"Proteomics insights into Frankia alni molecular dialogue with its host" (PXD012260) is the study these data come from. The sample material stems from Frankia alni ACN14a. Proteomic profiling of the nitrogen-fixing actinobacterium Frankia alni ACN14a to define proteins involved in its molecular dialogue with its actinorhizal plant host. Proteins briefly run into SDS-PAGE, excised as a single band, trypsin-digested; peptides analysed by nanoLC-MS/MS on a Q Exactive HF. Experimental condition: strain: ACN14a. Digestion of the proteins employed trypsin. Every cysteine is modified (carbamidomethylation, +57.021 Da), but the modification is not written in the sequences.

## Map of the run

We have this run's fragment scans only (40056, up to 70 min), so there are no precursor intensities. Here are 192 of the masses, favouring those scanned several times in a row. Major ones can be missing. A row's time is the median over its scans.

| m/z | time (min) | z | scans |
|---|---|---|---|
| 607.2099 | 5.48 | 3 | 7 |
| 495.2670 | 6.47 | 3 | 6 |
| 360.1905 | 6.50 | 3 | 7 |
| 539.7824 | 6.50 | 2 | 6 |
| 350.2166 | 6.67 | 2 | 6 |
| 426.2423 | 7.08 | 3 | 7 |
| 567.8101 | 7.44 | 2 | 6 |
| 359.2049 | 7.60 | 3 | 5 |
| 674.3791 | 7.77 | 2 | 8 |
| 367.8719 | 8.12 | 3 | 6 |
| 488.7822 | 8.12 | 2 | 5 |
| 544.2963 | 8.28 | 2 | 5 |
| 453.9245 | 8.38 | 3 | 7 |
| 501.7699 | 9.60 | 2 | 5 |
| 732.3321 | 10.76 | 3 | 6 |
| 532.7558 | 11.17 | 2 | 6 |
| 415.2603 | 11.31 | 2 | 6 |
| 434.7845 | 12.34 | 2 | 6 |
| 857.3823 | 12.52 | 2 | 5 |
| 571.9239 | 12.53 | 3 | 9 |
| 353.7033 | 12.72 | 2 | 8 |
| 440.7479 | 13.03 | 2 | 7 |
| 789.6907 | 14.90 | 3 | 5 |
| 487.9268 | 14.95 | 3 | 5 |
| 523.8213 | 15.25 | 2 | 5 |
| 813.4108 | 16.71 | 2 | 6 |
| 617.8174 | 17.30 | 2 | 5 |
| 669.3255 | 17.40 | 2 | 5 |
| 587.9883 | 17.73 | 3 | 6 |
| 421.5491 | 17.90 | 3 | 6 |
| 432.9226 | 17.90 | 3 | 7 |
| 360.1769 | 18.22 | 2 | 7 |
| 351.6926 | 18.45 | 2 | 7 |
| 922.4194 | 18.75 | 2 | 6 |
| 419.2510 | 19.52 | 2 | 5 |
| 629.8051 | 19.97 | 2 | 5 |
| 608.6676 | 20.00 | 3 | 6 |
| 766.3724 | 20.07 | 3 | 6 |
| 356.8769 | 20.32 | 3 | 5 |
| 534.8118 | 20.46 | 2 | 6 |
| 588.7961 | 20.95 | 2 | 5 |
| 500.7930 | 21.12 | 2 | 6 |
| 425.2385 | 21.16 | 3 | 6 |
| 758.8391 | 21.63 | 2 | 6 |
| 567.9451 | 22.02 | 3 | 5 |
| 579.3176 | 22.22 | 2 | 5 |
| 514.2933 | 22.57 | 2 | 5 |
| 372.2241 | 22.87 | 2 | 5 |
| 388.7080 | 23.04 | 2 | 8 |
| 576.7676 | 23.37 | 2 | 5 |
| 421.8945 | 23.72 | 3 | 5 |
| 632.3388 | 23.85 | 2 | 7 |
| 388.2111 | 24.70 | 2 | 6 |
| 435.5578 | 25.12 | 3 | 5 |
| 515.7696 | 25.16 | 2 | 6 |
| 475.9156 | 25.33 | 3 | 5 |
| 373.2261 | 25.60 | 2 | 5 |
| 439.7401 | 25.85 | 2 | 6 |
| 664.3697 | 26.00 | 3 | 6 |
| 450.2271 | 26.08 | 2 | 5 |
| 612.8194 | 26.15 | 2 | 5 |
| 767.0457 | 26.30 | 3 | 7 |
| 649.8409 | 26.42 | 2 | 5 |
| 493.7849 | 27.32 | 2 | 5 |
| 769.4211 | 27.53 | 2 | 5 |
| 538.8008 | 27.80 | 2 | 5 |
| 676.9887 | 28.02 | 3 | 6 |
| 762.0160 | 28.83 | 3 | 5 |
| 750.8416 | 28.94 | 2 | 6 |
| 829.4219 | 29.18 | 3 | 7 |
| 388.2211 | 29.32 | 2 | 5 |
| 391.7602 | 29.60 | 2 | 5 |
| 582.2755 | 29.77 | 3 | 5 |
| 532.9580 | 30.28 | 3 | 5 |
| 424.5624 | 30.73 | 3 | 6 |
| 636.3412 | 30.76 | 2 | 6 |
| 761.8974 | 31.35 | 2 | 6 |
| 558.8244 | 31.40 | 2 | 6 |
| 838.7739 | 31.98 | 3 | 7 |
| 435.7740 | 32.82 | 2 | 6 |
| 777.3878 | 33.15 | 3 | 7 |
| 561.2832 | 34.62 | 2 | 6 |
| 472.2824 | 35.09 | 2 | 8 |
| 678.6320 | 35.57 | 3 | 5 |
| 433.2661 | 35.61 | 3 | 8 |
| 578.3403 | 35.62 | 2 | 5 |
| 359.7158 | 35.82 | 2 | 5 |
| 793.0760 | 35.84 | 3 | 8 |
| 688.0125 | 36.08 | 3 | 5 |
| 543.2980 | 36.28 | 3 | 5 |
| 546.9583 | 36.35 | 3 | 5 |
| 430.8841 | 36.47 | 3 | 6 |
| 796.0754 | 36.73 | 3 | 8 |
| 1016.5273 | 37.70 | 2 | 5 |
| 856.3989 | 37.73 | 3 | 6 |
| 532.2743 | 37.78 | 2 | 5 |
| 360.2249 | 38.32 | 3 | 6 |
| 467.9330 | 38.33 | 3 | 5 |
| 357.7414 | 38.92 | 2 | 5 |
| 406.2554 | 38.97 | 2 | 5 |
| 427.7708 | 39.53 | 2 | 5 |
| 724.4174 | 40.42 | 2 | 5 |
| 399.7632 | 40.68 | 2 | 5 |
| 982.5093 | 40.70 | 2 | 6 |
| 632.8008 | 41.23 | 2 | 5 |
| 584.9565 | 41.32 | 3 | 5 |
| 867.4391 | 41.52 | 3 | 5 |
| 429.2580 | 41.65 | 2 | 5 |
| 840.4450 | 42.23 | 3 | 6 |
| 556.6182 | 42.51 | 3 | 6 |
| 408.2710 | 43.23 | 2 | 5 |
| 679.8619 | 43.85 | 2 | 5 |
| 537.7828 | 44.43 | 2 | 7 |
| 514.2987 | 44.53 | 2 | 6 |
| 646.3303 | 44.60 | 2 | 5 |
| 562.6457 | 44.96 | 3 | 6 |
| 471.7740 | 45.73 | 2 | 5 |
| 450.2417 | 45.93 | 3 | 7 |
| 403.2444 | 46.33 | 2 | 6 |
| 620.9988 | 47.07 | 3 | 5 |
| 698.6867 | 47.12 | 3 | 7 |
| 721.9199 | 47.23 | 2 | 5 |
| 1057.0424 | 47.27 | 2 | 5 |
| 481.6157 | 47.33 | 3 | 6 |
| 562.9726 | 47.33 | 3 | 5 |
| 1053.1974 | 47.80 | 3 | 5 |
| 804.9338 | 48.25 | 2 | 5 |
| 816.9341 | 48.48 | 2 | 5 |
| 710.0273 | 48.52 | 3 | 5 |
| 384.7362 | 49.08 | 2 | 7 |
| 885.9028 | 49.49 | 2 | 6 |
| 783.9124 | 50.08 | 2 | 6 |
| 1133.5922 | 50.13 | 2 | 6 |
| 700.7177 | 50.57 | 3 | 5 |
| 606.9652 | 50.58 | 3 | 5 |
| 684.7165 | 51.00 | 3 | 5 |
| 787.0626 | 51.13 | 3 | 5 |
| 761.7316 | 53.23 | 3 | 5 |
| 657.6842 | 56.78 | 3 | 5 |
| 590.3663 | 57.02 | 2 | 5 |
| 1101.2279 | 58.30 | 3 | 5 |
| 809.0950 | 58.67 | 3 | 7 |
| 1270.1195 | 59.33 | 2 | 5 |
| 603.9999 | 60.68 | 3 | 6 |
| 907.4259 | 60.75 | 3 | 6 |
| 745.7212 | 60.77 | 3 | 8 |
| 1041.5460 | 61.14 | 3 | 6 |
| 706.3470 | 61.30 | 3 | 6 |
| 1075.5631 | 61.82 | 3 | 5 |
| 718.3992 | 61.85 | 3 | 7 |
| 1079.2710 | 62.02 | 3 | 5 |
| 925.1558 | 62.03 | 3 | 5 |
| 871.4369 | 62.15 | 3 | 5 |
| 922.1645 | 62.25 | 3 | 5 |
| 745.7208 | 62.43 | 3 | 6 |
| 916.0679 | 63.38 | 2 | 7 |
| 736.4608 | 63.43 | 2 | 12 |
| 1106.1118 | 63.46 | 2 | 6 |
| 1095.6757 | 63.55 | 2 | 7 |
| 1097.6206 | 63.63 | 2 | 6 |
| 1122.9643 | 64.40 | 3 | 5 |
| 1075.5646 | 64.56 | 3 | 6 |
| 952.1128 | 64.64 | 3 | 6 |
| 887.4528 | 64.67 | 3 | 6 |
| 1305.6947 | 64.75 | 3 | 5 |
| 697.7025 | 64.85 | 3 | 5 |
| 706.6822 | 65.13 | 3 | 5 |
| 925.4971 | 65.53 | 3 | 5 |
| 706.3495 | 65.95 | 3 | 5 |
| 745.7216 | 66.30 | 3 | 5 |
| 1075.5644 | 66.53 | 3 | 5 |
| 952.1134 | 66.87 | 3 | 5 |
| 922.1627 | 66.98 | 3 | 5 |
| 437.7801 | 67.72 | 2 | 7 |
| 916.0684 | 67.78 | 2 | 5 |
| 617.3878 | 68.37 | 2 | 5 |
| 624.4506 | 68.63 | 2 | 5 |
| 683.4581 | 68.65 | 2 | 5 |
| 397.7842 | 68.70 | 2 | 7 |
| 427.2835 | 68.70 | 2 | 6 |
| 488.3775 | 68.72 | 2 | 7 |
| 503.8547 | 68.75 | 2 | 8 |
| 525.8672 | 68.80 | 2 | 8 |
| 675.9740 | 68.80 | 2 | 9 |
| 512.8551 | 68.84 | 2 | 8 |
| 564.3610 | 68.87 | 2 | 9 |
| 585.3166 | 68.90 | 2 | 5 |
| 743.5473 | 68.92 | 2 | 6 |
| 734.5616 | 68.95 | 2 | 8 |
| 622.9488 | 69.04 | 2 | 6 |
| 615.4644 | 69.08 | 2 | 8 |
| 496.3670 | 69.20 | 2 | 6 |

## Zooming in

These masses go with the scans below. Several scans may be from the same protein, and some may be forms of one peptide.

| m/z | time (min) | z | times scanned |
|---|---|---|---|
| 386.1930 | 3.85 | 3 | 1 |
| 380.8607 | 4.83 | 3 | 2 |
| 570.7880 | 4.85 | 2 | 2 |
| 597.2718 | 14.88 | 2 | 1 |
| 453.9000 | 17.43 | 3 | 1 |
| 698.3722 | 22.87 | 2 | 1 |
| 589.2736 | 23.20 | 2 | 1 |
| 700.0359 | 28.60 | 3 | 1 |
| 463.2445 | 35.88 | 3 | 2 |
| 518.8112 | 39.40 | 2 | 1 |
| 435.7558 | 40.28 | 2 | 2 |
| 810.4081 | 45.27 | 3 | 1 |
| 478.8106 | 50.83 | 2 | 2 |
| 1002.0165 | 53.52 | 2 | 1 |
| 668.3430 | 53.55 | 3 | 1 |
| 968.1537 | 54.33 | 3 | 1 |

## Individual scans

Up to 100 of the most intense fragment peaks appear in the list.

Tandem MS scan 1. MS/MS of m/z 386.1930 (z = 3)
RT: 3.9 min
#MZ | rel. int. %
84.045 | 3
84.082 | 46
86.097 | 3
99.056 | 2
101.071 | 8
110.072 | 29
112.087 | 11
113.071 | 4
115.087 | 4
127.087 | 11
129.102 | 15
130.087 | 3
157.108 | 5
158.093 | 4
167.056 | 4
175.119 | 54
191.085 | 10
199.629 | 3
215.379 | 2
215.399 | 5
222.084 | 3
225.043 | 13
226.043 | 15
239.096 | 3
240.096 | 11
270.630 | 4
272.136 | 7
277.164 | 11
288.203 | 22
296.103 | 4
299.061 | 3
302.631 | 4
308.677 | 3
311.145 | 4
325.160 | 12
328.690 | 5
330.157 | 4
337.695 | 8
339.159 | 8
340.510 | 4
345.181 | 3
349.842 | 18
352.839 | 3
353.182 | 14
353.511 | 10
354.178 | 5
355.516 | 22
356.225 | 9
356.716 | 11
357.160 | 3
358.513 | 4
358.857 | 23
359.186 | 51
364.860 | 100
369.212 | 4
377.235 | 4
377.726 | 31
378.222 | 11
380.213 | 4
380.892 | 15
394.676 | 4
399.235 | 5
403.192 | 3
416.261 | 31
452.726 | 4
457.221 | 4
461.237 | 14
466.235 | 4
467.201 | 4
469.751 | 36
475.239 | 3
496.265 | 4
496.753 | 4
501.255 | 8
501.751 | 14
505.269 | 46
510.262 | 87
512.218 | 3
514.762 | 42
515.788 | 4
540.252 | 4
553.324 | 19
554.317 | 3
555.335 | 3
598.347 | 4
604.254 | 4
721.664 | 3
Interpretation: M(ox)ANRDHQIR (99%)
Fragment ions: Imm-Q-NH3 = 84.045 | Imm-L/I = 86.097 | Imm-Q = 101.071 | Imm-H = 110.072 | Imm-R-NH3 = 112.087 | y1-H2O = 157.108 | y1-NH3 = 158.093 | y1 = 175.119 | a2 = 191.085 | y4^2+ = 277.164 | y2 = 288.203 | b5^2+ = 302.631 | p-CH4SO^3+ = 364.860 | y3-NH3 = 399.235 | y3 = 416.261 | y7-NH3^2+ = 461.237 | y7^2+ = 469.751 | y8-H2O^2+ = 496.265 | y8-NH3^2+ = 496.753 | y8^2+ = 505.269 | b5-CH4SO = 540.252 | y4 = 553.324 | b5 = 604.254

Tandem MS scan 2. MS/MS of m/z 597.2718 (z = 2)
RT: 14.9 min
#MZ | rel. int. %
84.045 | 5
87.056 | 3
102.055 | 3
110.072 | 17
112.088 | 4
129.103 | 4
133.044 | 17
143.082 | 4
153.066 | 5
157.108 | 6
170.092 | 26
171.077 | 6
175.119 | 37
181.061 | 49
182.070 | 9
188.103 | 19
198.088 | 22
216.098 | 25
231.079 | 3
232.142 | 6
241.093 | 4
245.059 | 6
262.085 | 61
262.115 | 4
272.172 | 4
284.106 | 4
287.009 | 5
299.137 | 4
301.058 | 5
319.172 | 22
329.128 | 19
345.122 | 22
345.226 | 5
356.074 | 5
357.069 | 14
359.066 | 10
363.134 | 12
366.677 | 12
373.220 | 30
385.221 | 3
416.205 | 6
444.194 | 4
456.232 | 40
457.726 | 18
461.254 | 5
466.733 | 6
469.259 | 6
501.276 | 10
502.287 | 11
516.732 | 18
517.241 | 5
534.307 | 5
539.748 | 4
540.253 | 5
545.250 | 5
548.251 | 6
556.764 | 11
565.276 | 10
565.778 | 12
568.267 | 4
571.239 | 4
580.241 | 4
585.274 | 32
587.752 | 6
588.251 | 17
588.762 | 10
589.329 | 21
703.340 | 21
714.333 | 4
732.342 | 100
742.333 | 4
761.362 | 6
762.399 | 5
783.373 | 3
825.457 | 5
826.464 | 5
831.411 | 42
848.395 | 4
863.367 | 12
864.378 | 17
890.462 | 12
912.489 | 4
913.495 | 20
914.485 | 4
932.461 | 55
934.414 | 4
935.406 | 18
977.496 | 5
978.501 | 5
Interpretation: NM(ox)TVFEHSGR (99%)
Fragment ions: Imm-E-H2O = 84.045 | a1 = 87.056 | Imm-E = 102.055 | Imm-H = 110.072 | Imm-R-NH3 = 112.088 | y1-H2O = 157.108 | y1 = 175.119 | b2-CH4SO = 198.088 | y2 = 232.142 | b2-NH3 = 245.059 | b2 = 262.085 | b3-CH4SO = 299.137 | y3 = 319.172 | b3-H2O = 345.122 | b3 = 363.134 | y6^2+ = 366.677 | y7^2+ = 416.205 | b4-H2O = 444.194 | y4 = 456.232 | y8-H2O^2+ = 457.726 | y8^2+ = 466.733 | y9^2+ = 540.253 | p-CH4SO^2+ = 565.276 | p-CH4SO^2+ 13C = 565.778 | y5 = 585.274 | p-NH3^2+ = 588.762 | y6-H2O = 714.333 | y6 = 732.342 | y7 = 831.411 | y8 = 932.461

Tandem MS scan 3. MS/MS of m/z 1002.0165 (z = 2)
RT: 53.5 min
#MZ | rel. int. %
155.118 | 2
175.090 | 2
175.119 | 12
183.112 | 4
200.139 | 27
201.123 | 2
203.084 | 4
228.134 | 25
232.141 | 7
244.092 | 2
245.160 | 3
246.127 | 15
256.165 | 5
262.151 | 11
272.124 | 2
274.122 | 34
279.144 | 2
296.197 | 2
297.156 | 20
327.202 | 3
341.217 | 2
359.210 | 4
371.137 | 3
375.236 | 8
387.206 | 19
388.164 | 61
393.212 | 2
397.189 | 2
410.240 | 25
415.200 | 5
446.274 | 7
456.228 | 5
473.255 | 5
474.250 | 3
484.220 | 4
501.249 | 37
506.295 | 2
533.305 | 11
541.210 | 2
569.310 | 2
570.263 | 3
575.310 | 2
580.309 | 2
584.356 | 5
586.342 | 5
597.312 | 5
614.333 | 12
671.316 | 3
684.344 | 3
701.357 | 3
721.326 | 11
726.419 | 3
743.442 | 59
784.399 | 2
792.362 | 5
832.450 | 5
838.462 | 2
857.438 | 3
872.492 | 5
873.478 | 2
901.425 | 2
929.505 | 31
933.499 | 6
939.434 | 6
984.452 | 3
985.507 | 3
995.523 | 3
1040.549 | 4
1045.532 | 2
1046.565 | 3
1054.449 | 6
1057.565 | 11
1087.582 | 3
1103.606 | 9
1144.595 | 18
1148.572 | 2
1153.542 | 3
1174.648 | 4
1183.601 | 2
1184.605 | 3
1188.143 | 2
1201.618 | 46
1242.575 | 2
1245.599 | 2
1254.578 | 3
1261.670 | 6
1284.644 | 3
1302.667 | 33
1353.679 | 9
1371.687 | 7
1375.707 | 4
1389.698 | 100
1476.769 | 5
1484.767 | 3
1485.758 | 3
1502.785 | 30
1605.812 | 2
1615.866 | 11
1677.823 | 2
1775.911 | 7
Interpretation: NICLISTGSQGEPLSALSR (99%)
Fragment ions: y1 = 175.119 | internal IS-H2O = 183.112 | a2 = 200.139 | internal IS = 201.123 | b2 = 228.134 | internal IC-CO = 246.127 | y2 = 262.151 | internal IC = 274.122 | b3-NH3 = 371.137 | y3 = 375.236 | internal ICL = 387.206 | b3 = 388.164 | y4 = 446.274 | a4 = 473.255 | b4-NH3 = 484.220 | b4 = 501.249 | y5 = 533.305 | a5 = 586.342 | b5-NH3 = 597.312 | b5 = 614.333 | b6-NH3 = 684.344 | y7-NH3 = 726.419 | y7 = 743.442 | b7-H2O = 784.399 | y8 = 872.492 | y9 = 929.505 | y10 = 1057.565 | y11 = 1144.595 | y12-H2O = 1183.601 | y12-H2O 13C = 1184.605 | y12 = 1201.618 | b12-H2O = 1242.575 | y13-H2O = 1284.644 | y13 = 1302.667 | y14-H2O = 1371.687 | y14 = 1389.698 | y15-H2O = 1484.767 | y15-NH3 = 1485.758 | y15 = 1502.785 | y16 = 1615.866 | y17 = 1775.911
Likely also present: AALAAETNSAGLTGSITDALR/2 at m/z 1002.02, with b3 = 256.165 | b4 = 327.202 | y8 = 832.450 | y9 = 933.499 | y11 = 1103.606 | y12 = 1174.648 | y13 = 1261.670 | y15 = 1476.769 | y16 = 1605.812

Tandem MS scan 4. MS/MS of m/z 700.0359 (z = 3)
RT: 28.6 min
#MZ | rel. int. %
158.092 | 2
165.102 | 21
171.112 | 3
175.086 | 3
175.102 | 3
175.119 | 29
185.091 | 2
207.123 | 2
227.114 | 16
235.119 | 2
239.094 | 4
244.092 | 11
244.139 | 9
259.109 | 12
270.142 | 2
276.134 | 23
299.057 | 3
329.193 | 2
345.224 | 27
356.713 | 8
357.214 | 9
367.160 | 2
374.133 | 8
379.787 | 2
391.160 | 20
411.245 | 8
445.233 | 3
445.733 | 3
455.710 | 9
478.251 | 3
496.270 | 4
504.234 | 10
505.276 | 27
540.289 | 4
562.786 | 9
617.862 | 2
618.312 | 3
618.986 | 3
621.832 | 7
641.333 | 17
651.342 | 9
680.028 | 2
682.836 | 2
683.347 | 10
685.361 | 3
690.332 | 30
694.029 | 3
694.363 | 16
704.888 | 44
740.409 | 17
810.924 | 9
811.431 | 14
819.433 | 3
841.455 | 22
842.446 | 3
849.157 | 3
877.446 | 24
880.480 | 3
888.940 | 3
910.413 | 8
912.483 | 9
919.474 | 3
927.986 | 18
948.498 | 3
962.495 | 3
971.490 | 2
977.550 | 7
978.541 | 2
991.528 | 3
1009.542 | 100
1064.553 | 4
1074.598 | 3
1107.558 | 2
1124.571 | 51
Interpretation: SRPHPDYGPPPPLRADGLR (90%)
Fragment ions: y1-NH3 = 158.092 | y1 = 175.119 | b2-NH3 = 227.114 | internal ADG = 244.092 | b2 = 244.139 | y3 = 345.224 | b8^2+ = 455.710 | b4 = 478.251 | b9^2+ = 504.234 | b6 = 690.332 | p-H2O^3+ = 694.029 | p-NH3^3+ = 694.363 | y13^2+ = 704.888 | y15^2+ = 810.924 | y15^2+ 13C = 811.431 | b16^2+ = 877.446 | b8 = 910.413 | y17-NH3^2+ = 919.474 | y17^2+ = 927.986 | b18^2+ = 962.495 | y9-NH3 = 977.550 | y10-NH3 = 1074.598
Likely also present: FQDPATVTEHVR/2 at m/z 700.35, with b2 = 276.134 | b3 = 391.160 | y3 = 411.245 | y4 = 540.289 | y5 = 641.333 | y6 = 740.409 | y7 = 841.455 | y8 = 912.483 | y9 = 1009.542 | y10 = 1124.571

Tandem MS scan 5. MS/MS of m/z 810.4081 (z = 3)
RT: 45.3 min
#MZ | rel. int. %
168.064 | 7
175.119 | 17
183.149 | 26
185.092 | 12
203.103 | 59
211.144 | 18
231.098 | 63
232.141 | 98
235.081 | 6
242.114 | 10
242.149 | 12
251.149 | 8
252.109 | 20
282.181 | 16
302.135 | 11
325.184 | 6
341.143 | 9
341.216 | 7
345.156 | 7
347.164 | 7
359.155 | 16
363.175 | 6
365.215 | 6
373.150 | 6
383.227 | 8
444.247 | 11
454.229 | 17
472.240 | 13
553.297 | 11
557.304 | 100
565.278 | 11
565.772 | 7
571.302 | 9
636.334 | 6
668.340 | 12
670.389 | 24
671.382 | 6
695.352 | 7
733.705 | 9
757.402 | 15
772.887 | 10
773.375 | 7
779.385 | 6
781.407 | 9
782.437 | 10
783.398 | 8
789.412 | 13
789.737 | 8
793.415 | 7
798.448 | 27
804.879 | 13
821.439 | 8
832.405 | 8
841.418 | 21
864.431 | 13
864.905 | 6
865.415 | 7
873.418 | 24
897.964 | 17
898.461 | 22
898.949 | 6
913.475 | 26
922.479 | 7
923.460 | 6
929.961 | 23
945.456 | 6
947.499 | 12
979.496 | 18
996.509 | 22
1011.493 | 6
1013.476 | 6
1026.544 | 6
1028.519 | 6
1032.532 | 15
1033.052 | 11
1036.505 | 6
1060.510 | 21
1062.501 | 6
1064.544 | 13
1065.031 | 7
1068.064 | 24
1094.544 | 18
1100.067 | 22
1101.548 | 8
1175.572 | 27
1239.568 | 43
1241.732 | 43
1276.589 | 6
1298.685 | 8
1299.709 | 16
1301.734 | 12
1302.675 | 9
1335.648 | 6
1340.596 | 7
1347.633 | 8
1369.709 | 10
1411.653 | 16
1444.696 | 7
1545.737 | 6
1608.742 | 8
Interpretation: TEAGLVLHTGDFKM(ox)DQLPLDGR (99%)
Fragment ions: y1 = 175.119 | a2 = 203.103 | b2 = 231.098 | y2 = 232.141 | internal QL = 242.149 | internal LH = 251.149 | b3 = 302.135 | b4-H2O = 341.143 | internal AGLV = 341.216 | y3 = 347.164 | b4 = 359.155 | a5 = 444.247 | b5-H2O = 454.229 | b5 = 472.240 | b6-H2O = 553.297 | y5 = 557.304 | b6 = 571.302 | y11^2+ = 668.340 | y6 = 670.389 | y14-CH4SO^2+ = 772.887 | y7 = 798.448 | y14^2+ = 804.879 | y15-CH4SO^2+ = 841.418 | y15-NH3^2+ = 864.905 | y15^2+ = 873.418 | y16-CH4SO^2+ = 897.964 | y16-CH4SO^2+ 13C = 898.461 | y8 = 913.475 | y16^2+ = 929.961 | y17-CH4SO^2+ = 947.499 | y17^2+ = 979.496 | y9-CH4SO = 996.509 | y9 = 1060.510 | y19^2+ = 1064.544 | y20-CH4SO^2+ = 1068.064 | b11 = 1094.544 | y20^2+ = 1100.067 | b13 = 1369.709
Likely also present: PIATPETYAQM(ox)LDR/2 at m/z 811.40, with b2 = 211.144 | b3 = 282.181 | b4 = 383.227 | y8 = 1013.476 | y10 = 1239.568 | y12 = 1411.653

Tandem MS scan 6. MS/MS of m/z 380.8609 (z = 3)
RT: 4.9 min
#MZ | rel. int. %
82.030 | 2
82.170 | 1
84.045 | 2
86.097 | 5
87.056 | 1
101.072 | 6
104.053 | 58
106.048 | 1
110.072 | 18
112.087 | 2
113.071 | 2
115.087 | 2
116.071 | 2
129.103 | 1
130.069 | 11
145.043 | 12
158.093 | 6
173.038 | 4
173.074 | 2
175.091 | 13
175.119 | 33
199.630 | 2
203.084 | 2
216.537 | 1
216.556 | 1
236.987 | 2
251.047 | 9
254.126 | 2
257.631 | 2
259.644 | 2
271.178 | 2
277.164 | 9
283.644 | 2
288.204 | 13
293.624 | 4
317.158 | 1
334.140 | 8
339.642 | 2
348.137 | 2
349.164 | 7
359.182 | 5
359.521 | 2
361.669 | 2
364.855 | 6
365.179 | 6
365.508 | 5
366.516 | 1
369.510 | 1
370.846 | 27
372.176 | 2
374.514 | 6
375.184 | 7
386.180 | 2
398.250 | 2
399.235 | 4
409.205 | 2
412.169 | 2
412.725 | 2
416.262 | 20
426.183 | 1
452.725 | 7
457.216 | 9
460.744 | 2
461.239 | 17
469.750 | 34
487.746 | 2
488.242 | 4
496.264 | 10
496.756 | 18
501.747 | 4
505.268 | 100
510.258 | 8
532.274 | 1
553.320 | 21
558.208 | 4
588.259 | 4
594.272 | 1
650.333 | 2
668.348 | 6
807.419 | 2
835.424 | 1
Against scan 1, this peptide measures about 16.00 Da lighter. Recurring here: that scan's y1, y2, y3, y4, y4^2+, y7^2+ and y8^2+. Moved by the same mass: scan 1's b5 to 588.259.
Interpretation: MANRDHQIR (99%)
Fragment ions: Imm-Q-NH3 = 84.045 | Imm-L/I = 86.097 | Imm-N = 87.056 | Imm-Q = 101.072 | Imm-M = 104.053 | Imm-H = 110.072 | Imm-R-NH3 = 112.087 | y1-NH3 = 158.093 | a2 = 175.091 | y1 = 175.119 | b2 = 203.084 | y2-NH3 = 271.178 | y4^2+ = 277.164 | y2 = 288.204 | p-NH3^3+ = 375.184 | internal NRD = 386.180 | y3-H2O = 398.250 | y3-NH3 = 399.235 | y6^2+ = 412.725 | y3 = 416.262 | internal ANRD = 457.216 | y7-H2O^2+ = 460.744 | y7-NH3^2+ = 461.239 | y7^2+ = 469.750 | y8-H2O^2+ = 496.264 | y8-NH3^2+ = 496.756 | y8^2+ = 505.268 | y4 = 553.320 | b5 = 588.259 | y5-H2O = 650.333 | y5 = 668.348 | y6-NH3 = 807.419

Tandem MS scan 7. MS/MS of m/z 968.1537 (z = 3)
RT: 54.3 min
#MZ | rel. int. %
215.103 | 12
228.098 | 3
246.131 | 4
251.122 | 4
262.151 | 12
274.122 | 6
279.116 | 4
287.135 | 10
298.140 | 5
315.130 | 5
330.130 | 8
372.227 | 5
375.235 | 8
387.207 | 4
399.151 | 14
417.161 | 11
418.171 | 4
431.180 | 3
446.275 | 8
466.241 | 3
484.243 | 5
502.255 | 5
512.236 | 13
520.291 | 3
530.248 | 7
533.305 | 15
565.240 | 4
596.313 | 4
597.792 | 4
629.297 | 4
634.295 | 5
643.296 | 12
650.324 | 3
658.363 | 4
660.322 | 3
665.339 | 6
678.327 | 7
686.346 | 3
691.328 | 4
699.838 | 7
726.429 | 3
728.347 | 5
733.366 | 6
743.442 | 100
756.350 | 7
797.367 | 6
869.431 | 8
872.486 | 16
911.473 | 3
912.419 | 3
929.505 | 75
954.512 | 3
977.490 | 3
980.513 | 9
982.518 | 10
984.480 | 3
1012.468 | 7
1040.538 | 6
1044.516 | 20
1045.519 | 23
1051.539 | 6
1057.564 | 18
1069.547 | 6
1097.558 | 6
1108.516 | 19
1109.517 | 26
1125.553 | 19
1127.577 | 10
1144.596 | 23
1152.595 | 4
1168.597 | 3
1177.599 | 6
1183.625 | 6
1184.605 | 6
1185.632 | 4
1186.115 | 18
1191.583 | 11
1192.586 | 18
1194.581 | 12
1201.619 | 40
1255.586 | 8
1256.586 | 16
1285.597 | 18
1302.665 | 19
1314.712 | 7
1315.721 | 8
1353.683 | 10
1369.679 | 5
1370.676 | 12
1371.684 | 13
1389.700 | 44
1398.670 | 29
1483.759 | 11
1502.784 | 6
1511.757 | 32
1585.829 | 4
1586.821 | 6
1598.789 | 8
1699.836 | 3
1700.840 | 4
Interpretation: DVDSLPDRNICLISTGSQGEPLSALSR selected as M+2 (99%)
Fragment ions: b2 = 215.103 | y2 = 262.151 | internal IC = 274.122 | internal QGE = 315.130 | b3 = 330.130 | y7^2+ = 372.227 | y3 = 375.235 | internal ICL = 387.207 | b4-H2O = 399.151 | b4 = 417.161 | y4 = 446.275 | a5 = 502.255 | b5-H2O = 512.236 | b5 = 530.248 | y5 = 533.305 | internal PDRNI = 596.313 | b11-H2O^2+ = 634.295 | b11^2+ = 643.296 | y14-H2O^2+ = 686.346 | b12-NH3^2+ = 691.328 | b12^2+ = 699.838 | y7 = 743.442 | internal PDRNIC = 756.350 | y8 = 872.486 | y9 = 929.505 | a9 = 984.480 | b9 = 1012.468 | y10-NH3 = 1040.538 | y10 = 1057.564 | a10 = 1097.558 | b10 = 1125.553 | y11-NH3 = 1127.577 | y11 = 1144.596 | y22-NH3^2+ = 1177.599 | y22^2+ = 1186.115 | y12 = 1201.619 | b11 = 1285.597 | y13 = 1302.665 | a12 = 1370.676 | y14-H2O = 1371.684 | y14 = 1389.700 | b12 = 1398.670 | a13 = 1483.759 | y15 = 1502.784 | b13 = 1511.757 | b14 = 1598.789 | b15 = 1699.836 | b15 13C = 1700.840

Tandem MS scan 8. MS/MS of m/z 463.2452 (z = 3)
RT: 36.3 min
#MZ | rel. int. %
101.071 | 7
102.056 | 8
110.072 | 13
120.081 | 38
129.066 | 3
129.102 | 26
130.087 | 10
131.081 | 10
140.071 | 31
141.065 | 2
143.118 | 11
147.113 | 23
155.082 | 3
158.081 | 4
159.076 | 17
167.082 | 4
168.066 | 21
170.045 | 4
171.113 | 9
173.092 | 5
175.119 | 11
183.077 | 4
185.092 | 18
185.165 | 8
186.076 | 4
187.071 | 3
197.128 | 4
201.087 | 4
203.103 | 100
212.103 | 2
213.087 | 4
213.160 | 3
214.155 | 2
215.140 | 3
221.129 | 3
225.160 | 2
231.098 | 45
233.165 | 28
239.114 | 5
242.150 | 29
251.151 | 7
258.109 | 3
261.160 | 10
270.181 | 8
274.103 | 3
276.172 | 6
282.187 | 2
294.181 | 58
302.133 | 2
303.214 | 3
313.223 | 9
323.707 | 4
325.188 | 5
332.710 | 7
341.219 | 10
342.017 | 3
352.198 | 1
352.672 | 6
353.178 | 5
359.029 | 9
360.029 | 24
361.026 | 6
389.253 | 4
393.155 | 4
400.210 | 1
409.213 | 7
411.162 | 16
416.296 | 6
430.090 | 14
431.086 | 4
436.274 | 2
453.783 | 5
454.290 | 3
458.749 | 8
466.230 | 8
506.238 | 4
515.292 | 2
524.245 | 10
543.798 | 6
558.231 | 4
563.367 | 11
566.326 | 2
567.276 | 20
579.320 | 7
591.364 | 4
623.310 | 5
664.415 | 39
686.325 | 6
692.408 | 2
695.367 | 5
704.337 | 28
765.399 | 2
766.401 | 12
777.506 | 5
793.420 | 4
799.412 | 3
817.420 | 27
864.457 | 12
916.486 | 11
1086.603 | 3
Compared with scan 5, the neutral mass is about 1041.49 Da lighter. Recurring here: that scan's b2 and b3. Moved by the same mass, divided by the ion's charge: that scan's y15^2+ to 352.672 (y6^2+ here), y17^2+ to 458.749 (y8^2+ here), y19^2+ to 543.798 (y10^2+ here), y20^2+ to 579.320 (y11^2+ here).
Interpretation: TEAGLVLHTGDFK (99%)
Fragment ions: internal AG-CO = 101.071 | Imm-E = 102.056 | Imm-H = 110.072 | Imm-F = 120.081 | internal AG = 129.066 | y1-H2O = 129.102 | y1-NH3 = 130.087 | internal TG-CO = 131.081 | internal TG-H2O = 141.065 | internal GL-CO = 143.118 | y1 = 147.113 | internal TG = 159.076 | internal GL = 171.113 | internal EA-CO = 173.092 | internal EA-H2O = 183.077 | internal LV-CO = 185.165 | internal EA = 201.087 | a2 = 203.103 | b2-H2O = 213.087 | internal LV = 213.160 | b2 = 231.098 | internal HT = 239.114 | internal AGL = 242.150 | internal LH = 251.151 | internal EAG = 258.109 | internal GLV = 270.181 | internal TGD = 274.103 | y2-H2O = 276.172 | y2 = 294.181 | b3 = 302.133 | internal AGLV = 341.219 | internal LHT = 352.198 | y6^2+ = 352.672 | y7-H2O^2+ = 400.210 | y3 = 409.213 | internal HTGD = 411.162 | y8^2+ = 458.749 | y4 = 466.230 | y9^2+ = 515.292 | y10^2+ = 543.798 | y5 = 567.276 | y11^2+ = 579.320 | y6-H2O = 686.325 | y6 = 704.337 | y7-H2O = 799.412 | y7 = 817.420 | y8 = 916.486 | y10 = 1086.603

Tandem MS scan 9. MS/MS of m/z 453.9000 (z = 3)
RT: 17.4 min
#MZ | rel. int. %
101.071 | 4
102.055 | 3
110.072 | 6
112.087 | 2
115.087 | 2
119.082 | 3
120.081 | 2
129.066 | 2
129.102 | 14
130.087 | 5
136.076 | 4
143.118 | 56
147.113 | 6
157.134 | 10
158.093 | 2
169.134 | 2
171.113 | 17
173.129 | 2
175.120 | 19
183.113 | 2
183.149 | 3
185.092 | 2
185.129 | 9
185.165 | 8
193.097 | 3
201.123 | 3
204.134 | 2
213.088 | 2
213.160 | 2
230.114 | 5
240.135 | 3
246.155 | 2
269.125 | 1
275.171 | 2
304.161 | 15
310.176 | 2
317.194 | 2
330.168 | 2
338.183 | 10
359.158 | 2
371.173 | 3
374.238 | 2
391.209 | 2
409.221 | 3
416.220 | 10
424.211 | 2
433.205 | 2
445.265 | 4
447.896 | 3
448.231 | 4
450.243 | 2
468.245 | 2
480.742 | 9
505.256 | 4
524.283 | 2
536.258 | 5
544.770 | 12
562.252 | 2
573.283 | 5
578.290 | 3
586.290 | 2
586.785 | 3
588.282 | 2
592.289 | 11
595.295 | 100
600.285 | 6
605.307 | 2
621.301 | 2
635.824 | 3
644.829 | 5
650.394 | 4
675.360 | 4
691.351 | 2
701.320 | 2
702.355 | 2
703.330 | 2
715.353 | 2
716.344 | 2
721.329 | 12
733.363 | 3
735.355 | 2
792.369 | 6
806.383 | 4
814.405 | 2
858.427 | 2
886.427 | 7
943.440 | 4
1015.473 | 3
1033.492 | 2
Interpretation: AVTQEIREEER (99%)
Fragment ions: Imm-Q = 101.071 | Imm-E = 102.055 | Imm-R-NH3 = 112.087 | a2 = 143.118 | y1-NH3 = 158.093 | b2 = 171.113 | internal VT-CO = 173.129 | y1 = 175.120 | internal VT-H2O = 183.113 | internal VT = 201.123 | internal TQ = 230.114 | y2 = 304.161 | internal TQE = 359.158 | y6^2+ = 416.220 | y3 = 433.205 | p-H2O^3+ = 447.896 | y7^2+ = 480.742 | y8-NH3^2+ = 536.258 | y8^2+ = 544.770 | y4 = 562.252 | y9-H2O^2+ = 586.290 | y9-NH3^2+ = 586.785 | y9^2+ = 595.295 | y10-H2O^2+ = 635.824 | y10^2+ = 644.829 | y5-NH3 = 701.320 | y6-NH3 = 814.405
Likely also present: LAESGMAAR/2 at m/z 453.23, with b2 = 185.129 | y2 = 246.155 | y3 = 317.194 | y4 = 448.231 | y5 = 505.256 | y6 = 592.289 | y7 = 721.329 | y8 = 792.369

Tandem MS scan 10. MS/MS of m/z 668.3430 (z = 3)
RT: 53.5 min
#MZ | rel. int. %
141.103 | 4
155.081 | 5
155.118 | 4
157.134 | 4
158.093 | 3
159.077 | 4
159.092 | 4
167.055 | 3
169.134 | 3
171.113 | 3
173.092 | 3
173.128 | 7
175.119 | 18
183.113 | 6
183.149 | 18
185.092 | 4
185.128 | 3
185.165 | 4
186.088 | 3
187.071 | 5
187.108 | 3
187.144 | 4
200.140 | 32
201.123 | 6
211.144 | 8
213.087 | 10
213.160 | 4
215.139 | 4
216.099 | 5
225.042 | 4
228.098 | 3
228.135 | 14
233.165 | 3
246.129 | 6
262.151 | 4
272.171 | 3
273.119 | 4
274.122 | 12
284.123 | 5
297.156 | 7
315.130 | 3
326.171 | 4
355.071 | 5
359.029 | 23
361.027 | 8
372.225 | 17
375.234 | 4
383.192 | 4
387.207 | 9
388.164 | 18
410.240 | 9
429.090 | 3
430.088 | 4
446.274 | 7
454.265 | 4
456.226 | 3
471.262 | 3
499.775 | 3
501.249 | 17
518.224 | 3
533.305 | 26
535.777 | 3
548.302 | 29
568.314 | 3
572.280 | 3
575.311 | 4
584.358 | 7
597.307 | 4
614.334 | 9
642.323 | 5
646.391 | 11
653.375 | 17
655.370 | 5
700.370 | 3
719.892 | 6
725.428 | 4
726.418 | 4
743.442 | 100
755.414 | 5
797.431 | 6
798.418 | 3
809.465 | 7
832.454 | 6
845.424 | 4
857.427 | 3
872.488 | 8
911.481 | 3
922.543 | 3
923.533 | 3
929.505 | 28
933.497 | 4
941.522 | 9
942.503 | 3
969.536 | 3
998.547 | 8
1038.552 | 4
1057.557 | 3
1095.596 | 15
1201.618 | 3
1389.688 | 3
Same neutral mass as scan 3, in a different charge state and at about the same time. Shared peaks include that scan's y4, y5, y7, y8, y9, y10, y12 and y14.
Interpretation: NICLISTGSQGEPLSALSR (99%)
Fragment ions: internal AL-CO = 157.134 | y1-NH3 = 158.093 | internal TG = 159.077 | internal IS-CO = 173.128 | y1 = 175.119 | internal IS-H2O = 183.113 | internal PL-CO = 183.149 | internal AL = 185.128 | internal QG = 186.088 | internal GE = 187.071 | a2 = 200.140 | internal IS = 201.123 | internal PL = 211.144 | internal SQ = 216.099 | b2 = 228.135 | internal IC-CO = 246.129 | y2 = 262.151 | internal GSQ = 273.119 | internal IC = 274.122 | internal GEP = 284.123 | internal QGE = 315.130 | y7^2+ = 372.225 | y3 = 375.234 | internal ICL = 387.207 | b3 = 388.164 | y4 = 446.274 | b4 = 501.249 | y5 = 533.305 | b5-NH3 = 597.307 | b5 = 614.334 | y6 = 646.391 | y7-H2O = 725.428 | y7-NH3 = 726.418 | y7 = 743.442 | y8 = 872.488 | y9 = 929.505 | y10 = 1057.557 | y12 = 1201.618 | y14 = 1389.688

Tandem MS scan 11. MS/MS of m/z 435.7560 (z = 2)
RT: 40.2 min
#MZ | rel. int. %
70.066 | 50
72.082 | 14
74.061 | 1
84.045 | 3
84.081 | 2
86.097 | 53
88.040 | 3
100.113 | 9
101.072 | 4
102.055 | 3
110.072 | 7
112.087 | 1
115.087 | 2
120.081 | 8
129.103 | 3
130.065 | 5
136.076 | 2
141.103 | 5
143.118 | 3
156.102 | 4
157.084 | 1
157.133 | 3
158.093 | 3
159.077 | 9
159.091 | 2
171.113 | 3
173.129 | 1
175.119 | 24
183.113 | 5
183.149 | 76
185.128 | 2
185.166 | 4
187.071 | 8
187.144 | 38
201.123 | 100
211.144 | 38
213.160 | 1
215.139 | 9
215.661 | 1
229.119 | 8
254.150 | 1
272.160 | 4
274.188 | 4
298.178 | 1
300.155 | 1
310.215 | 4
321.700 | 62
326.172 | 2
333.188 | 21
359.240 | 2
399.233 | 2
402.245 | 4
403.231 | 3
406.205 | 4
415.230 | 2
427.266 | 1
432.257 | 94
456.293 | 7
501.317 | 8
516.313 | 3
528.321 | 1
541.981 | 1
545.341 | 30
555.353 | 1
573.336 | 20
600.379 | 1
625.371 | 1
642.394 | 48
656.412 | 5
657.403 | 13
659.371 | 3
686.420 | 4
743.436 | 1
Interpretation: DIPIVGTR (99%)
Fragment ions: Imm-P = 70.066 | Imm-V = 72.082 | Imm-T = 74.061 | Imm-L/I = 86.097 | a1 = 88.040 | Imm-R-NH3 = 112.087 | y1-NH3 = 158.093 | internal GT = 159.077 | y1 = 175.119 | internal IP-CO = 183.149 | internal IV-CO = 185.166 | a2 = 201.123 | internal IP = 211.144 | internal IV = 213.160 | b2 = 229.119 | a3 = 298.178 | internal PIV = 310.215 | y6^2+ = 321.700 | b3 = 326.172 | y3 = 333.188 | y4-NH3 = 415.230 | y4 = 432.257 | y5 = 545.341 | y6-NH3 = 625.371 | y6 = 642.394
Likely also present: TLGVVGLGR/2 at m/z 436.27, with b2 = 215.139 | b3 = 272.160 | y4 = 402.245 | y5 = 501.317 | y6 = 600.379 | y7 = 657.403

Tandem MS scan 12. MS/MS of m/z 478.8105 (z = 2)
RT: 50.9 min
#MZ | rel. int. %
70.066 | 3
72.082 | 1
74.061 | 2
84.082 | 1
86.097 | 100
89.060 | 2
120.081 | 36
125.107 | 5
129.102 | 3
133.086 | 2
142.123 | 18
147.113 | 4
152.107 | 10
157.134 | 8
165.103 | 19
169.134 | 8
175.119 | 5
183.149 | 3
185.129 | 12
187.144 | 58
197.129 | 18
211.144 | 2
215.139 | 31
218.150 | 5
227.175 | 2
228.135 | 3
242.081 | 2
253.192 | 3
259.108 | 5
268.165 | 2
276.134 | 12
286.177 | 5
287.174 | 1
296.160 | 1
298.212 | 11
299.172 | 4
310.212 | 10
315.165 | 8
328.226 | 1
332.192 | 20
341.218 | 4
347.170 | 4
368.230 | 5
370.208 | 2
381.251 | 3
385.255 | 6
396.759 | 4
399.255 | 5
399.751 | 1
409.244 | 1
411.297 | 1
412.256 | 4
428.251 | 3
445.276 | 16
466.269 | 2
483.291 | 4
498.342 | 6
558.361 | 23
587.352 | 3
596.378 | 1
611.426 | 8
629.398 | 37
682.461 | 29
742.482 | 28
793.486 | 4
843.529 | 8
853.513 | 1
Interpretation: LTLALLNAK (99%)
Fragment ions: Imm-T = 74.061 | Imm-K-NH3 = 84.082 | Imm-L/I = 86.097 | y1-H2O = 129.102 | y1 = 147.113 | internal LA-CO = 157.134 | internal LA = 185.129 | a2 = 187.144 | b2-H2O = 197.129 | b2 = 215.139 | y2 = 218.150 | internal LL = 227.175 | internal LN = 228.135 | internal TLA-H2O = 268.165 | internal TLA = 286.177 | internal LAL = 298.212 | internal LNA = 299.172 | b3-H2O = 310.212 | y3-NH3 = 315.165 | b3 = 328.226 | y3 = 332.192 | internal LLN = 341.218 | b4-H2O = 381.251 | internal LALL = 411.297 | internal ALLN = 412.256 | y4-NH3 = 428.251 | y4 = 445.276 | y5 = 558.361 | y6 = 629.398 | y7 = 742.482 | b8-NH3 = 793.486 | y8 = 843.529
Likely also present: FQAILPLR/2 at m/z 479.30, with y1 = 175.119 | b2 = 276.134 | b3 = 347.170 | y3 = 385.255 | y4 = 498.342 | y5 = 611.426 | y6 = 682.461

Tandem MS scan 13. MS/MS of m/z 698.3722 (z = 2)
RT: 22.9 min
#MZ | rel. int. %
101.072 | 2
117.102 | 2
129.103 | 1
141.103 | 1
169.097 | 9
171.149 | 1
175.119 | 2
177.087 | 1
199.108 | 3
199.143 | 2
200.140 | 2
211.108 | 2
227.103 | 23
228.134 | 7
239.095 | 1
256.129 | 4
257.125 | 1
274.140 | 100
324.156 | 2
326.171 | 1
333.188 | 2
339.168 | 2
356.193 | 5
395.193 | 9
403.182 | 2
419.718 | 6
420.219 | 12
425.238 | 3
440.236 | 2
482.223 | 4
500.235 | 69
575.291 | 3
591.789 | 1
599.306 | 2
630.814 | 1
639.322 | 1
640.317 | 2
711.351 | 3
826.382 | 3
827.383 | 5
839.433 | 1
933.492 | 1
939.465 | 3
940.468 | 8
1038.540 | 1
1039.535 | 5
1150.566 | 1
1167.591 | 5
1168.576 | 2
Interpretation: VQQVLDAAEAHGR selected as M+2 (90%)
Fragment ions: Imm-Q = 101.072 | y1 = 175.119 | a2 = 200.140 | b2-NH3 = 211.108 | b2 = 228.134 | b3-NH3 = 339.168 | b3 = 356.193 | y4 = 440.236 | y11-NH3^2+ = 575.291 | y12-NH3^2+ = 639.322 | y6 = 640.317 | y7 = 711.351 | y8 = 826.382 | y8 13C = 827.383 | y9 = 939.465 | y9 13C = 940.468 | y10 = 1038.540 | y10 13C = 1039.535

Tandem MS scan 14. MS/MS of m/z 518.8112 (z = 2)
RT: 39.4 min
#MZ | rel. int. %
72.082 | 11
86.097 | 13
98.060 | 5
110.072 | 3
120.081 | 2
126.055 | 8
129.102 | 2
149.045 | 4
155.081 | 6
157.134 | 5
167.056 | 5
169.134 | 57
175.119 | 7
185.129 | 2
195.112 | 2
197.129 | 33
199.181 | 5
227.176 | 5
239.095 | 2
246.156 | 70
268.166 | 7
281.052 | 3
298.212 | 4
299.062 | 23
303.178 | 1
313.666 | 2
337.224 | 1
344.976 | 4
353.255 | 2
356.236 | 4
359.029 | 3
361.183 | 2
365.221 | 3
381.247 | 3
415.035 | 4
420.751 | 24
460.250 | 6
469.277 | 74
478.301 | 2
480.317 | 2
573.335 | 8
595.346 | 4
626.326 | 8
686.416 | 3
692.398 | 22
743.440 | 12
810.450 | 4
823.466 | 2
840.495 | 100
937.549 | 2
Interpretation: VPPGLIVDAR (99%)
Fragment ions: Imm-V = 72.082 | Imm-L/I = 86.097 | internal PG = 155.081 | a2 = 169.134 | y1 = 175.119 | internal PP = 195.112 | b2 = 197.129 | internal LI-CO = 199.181 | internal LI = 227.176 | y2 = 246.156 | internal PGL = 268.166 | y3 = 361.183 | internal PPGL = 365.221 | internal PGLI = 381.247 | y8^2+ = 420.751 | y4 = 460.250 | y9^2+ = 469.277 | internal PPGLI = 478.301 | internal PGLIV = 480.317 | y5 = 573.335 | internal PGLIVD = 595.346 | y6 = 686.416 | y7 = 743.440 | y8-NH3 = 823.466 | y8 = 840.495 | y9 = 937.549

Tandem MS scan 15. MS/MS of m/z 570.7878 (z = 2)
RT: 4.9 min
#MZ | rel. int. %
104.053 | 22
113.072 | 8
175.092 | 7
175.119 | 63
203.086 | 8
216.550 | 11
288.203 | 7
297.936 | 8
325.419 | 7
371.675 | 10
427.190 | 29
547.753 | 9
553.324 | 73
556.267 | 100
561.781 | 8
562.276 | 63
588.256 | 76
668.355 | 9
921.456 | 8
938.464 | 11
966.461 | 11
The same neutral mass as scan 6, in a different charge state and at about the same time. The peaks in common include that scan's b2, b5, y1, y2, y4 and y5.
Interpretation: MANRDHQIR (99%)
Fragment ions: Imm-M = 104.053 | a2 = 175.092 | y1 = 175.119 | b2 = 203.086 | y2 = 288.203 | b7^2+ = 427.190 | y4 = 553.324 | p-H2O^2+ = 561.781 | p-NH3^2+ = 562.276 | b5 = 588.256 | y5 = 668.355 | y7-NH3 = 921.456 | a8 = 938.464 | b8 = 966.461

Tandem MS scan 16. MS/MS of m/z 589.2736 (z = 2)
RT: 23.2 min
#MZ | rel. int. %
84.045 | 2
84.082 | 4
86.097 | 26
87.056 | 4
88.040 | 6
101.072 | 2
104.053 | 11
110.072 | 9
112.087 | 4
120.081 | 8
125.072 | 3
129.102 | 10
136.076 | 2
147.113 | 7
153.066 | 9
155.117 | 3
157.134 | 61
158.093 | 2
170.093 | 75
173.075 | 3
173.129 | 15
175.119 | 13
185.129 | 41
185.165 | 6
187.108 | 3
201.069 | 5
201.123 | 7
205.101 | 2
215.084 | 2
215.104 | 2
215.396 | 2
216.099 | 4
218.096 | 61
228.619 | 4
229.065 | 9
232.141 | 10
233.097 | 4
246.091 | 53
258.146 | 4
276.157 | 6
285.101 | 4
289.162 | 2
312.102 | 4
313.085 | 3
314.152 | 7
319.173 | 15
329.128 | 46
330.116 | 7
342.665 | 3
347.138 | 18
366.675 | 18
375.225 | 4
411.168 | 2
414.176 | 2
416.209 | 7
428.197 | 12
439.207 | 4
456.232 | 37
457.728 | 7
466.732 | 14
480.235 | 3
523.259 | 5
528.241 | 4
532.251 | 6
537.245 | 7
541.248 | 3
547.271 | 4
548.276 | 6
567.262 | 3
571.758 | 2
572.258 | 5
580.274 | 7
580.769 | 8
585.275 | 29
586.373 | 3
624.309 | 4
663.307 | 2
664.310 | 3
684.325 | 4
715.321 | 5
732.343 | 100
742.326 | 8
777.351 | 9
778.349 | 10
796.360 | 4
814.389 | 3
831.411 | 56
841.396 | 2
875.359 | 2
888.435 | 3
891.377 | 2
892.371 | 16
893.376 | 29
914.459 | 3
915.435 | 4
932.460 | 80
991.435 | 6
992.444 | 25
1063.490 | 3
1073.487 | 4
Compared with scan 2, the neutral mass is about 16.00 Da lighter. Shared peaks include that scan's y4, y5, y6, y6^2+, y7, y7^2+, y8 and y8^2+. Moved by the same mass, divided by the ion's charge: scan 2's b2 to 246.091, b3 to 347.138, y9^2+ to 532.251.
Interpretation: NMTVFEHSGR (99%)
Fragment ions: Imm-E-H2O = 84.045 | a1 = 87.056 | Imm-M = 104.053 | Imm-H = 110.072 | Imm-R-NH3 = 112.087 | Imm-F = 120.081 | y1-NH3 = 158.093 | internal TV-CO = 173.129 | y1 = 175.119 | internal TV = 201.123 | internal MT-CO = 205.101 | internal MT-H2O = 215.084 | a2 = 218.096 | b2-NH3 = 229.065 | y2 = 232.141 | internal MT = 233.097 | b2 = 246.091 | y3 = 319.173 | b3-H2O = 329.128 | b3-NH3 = 330.116 | b3 = 347.138 | y6^2+ = 366.675 | internal FEH = 414.176 | y7^2+ = 416.209 | b4-H2O = 428.197 | y4-NH3 = 439.207 | y4 = 456.232 | y8-H2O^2+ = 457.728 | y8^2+ = 466.732 | y9^2+ = 532.251 | y5-H2O = 567.262 | p-H2O^2+ = 580.274 | y5 = 585.275 | y6-NH3 = 715.321 | y6 = 732.343 | y7-NH3 = 814.389 | y7 = 831.411 | y8-NH3 = 915.435 | y8 = 932.460 | y9 = 1063.490
Likely also present: RHDAFGAGGTGDTSGFGR/3 at m/z 589.27, with b4 = 480.235 | y6 = 624.309 | b6 = 684.325 | y8 = 796.360

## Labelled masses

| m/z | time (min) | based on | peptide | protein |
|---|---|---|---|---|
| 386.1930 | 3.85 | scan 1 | M(ox)ANRDHQIR | rnj |
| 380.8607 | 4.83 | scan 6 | MANRDHQIR | rnj |
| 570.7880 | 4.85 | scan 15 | MANRDHQIR | rnj |
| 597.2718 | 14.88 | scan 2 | NM(ox)TVFEHSGR | rnj |
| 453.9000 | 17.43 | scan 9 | AVTQEIREEER | rnj |
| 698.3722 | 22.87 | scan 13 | VQQVLDAAEAHGR selected as M+2 | rnj |
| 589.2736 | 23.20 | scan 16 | NMTVFEHSGR | rnj |
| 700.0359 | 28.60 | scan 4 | SRPHPDYGPPPPLRADGLR | rnj |
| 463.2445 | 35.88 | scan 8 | TEAGLVLHTGDFK | rnj |
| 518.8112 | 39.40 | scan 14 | VPPGLIVDAR | rnj |
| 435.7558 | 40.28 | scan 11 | DIPIVGTR | rnj |
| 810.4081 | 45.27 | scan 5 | TEAGLVLHTGDFKM(ox)DQLPLDGR | rnj |
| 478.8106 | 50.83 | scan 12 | LTLALLNAK | rnj |
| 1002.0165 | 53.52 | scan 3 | NICLISTGSQGEPLSALSR | rnj |
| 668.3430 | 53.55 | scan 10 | NICLISTGSQGEPLSALSR | rnj |
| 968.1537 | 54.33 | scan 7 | DVDSLPDRNICLISTGSQGEPLSALSR selected as M+2 | rnj |

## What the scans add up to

- Scans 1, 2, 3, 4, 5, 6, 7, 8, 9, 10, 11, 12, 13, 14, 15 and 16: 12 peptides of Ribonuclease J (rnj, Q0RDU7). These scans cover residues 2-20, 33-42, 102-118, 126-136, 163-184, 248-260 and 284-329 of its 561 residues.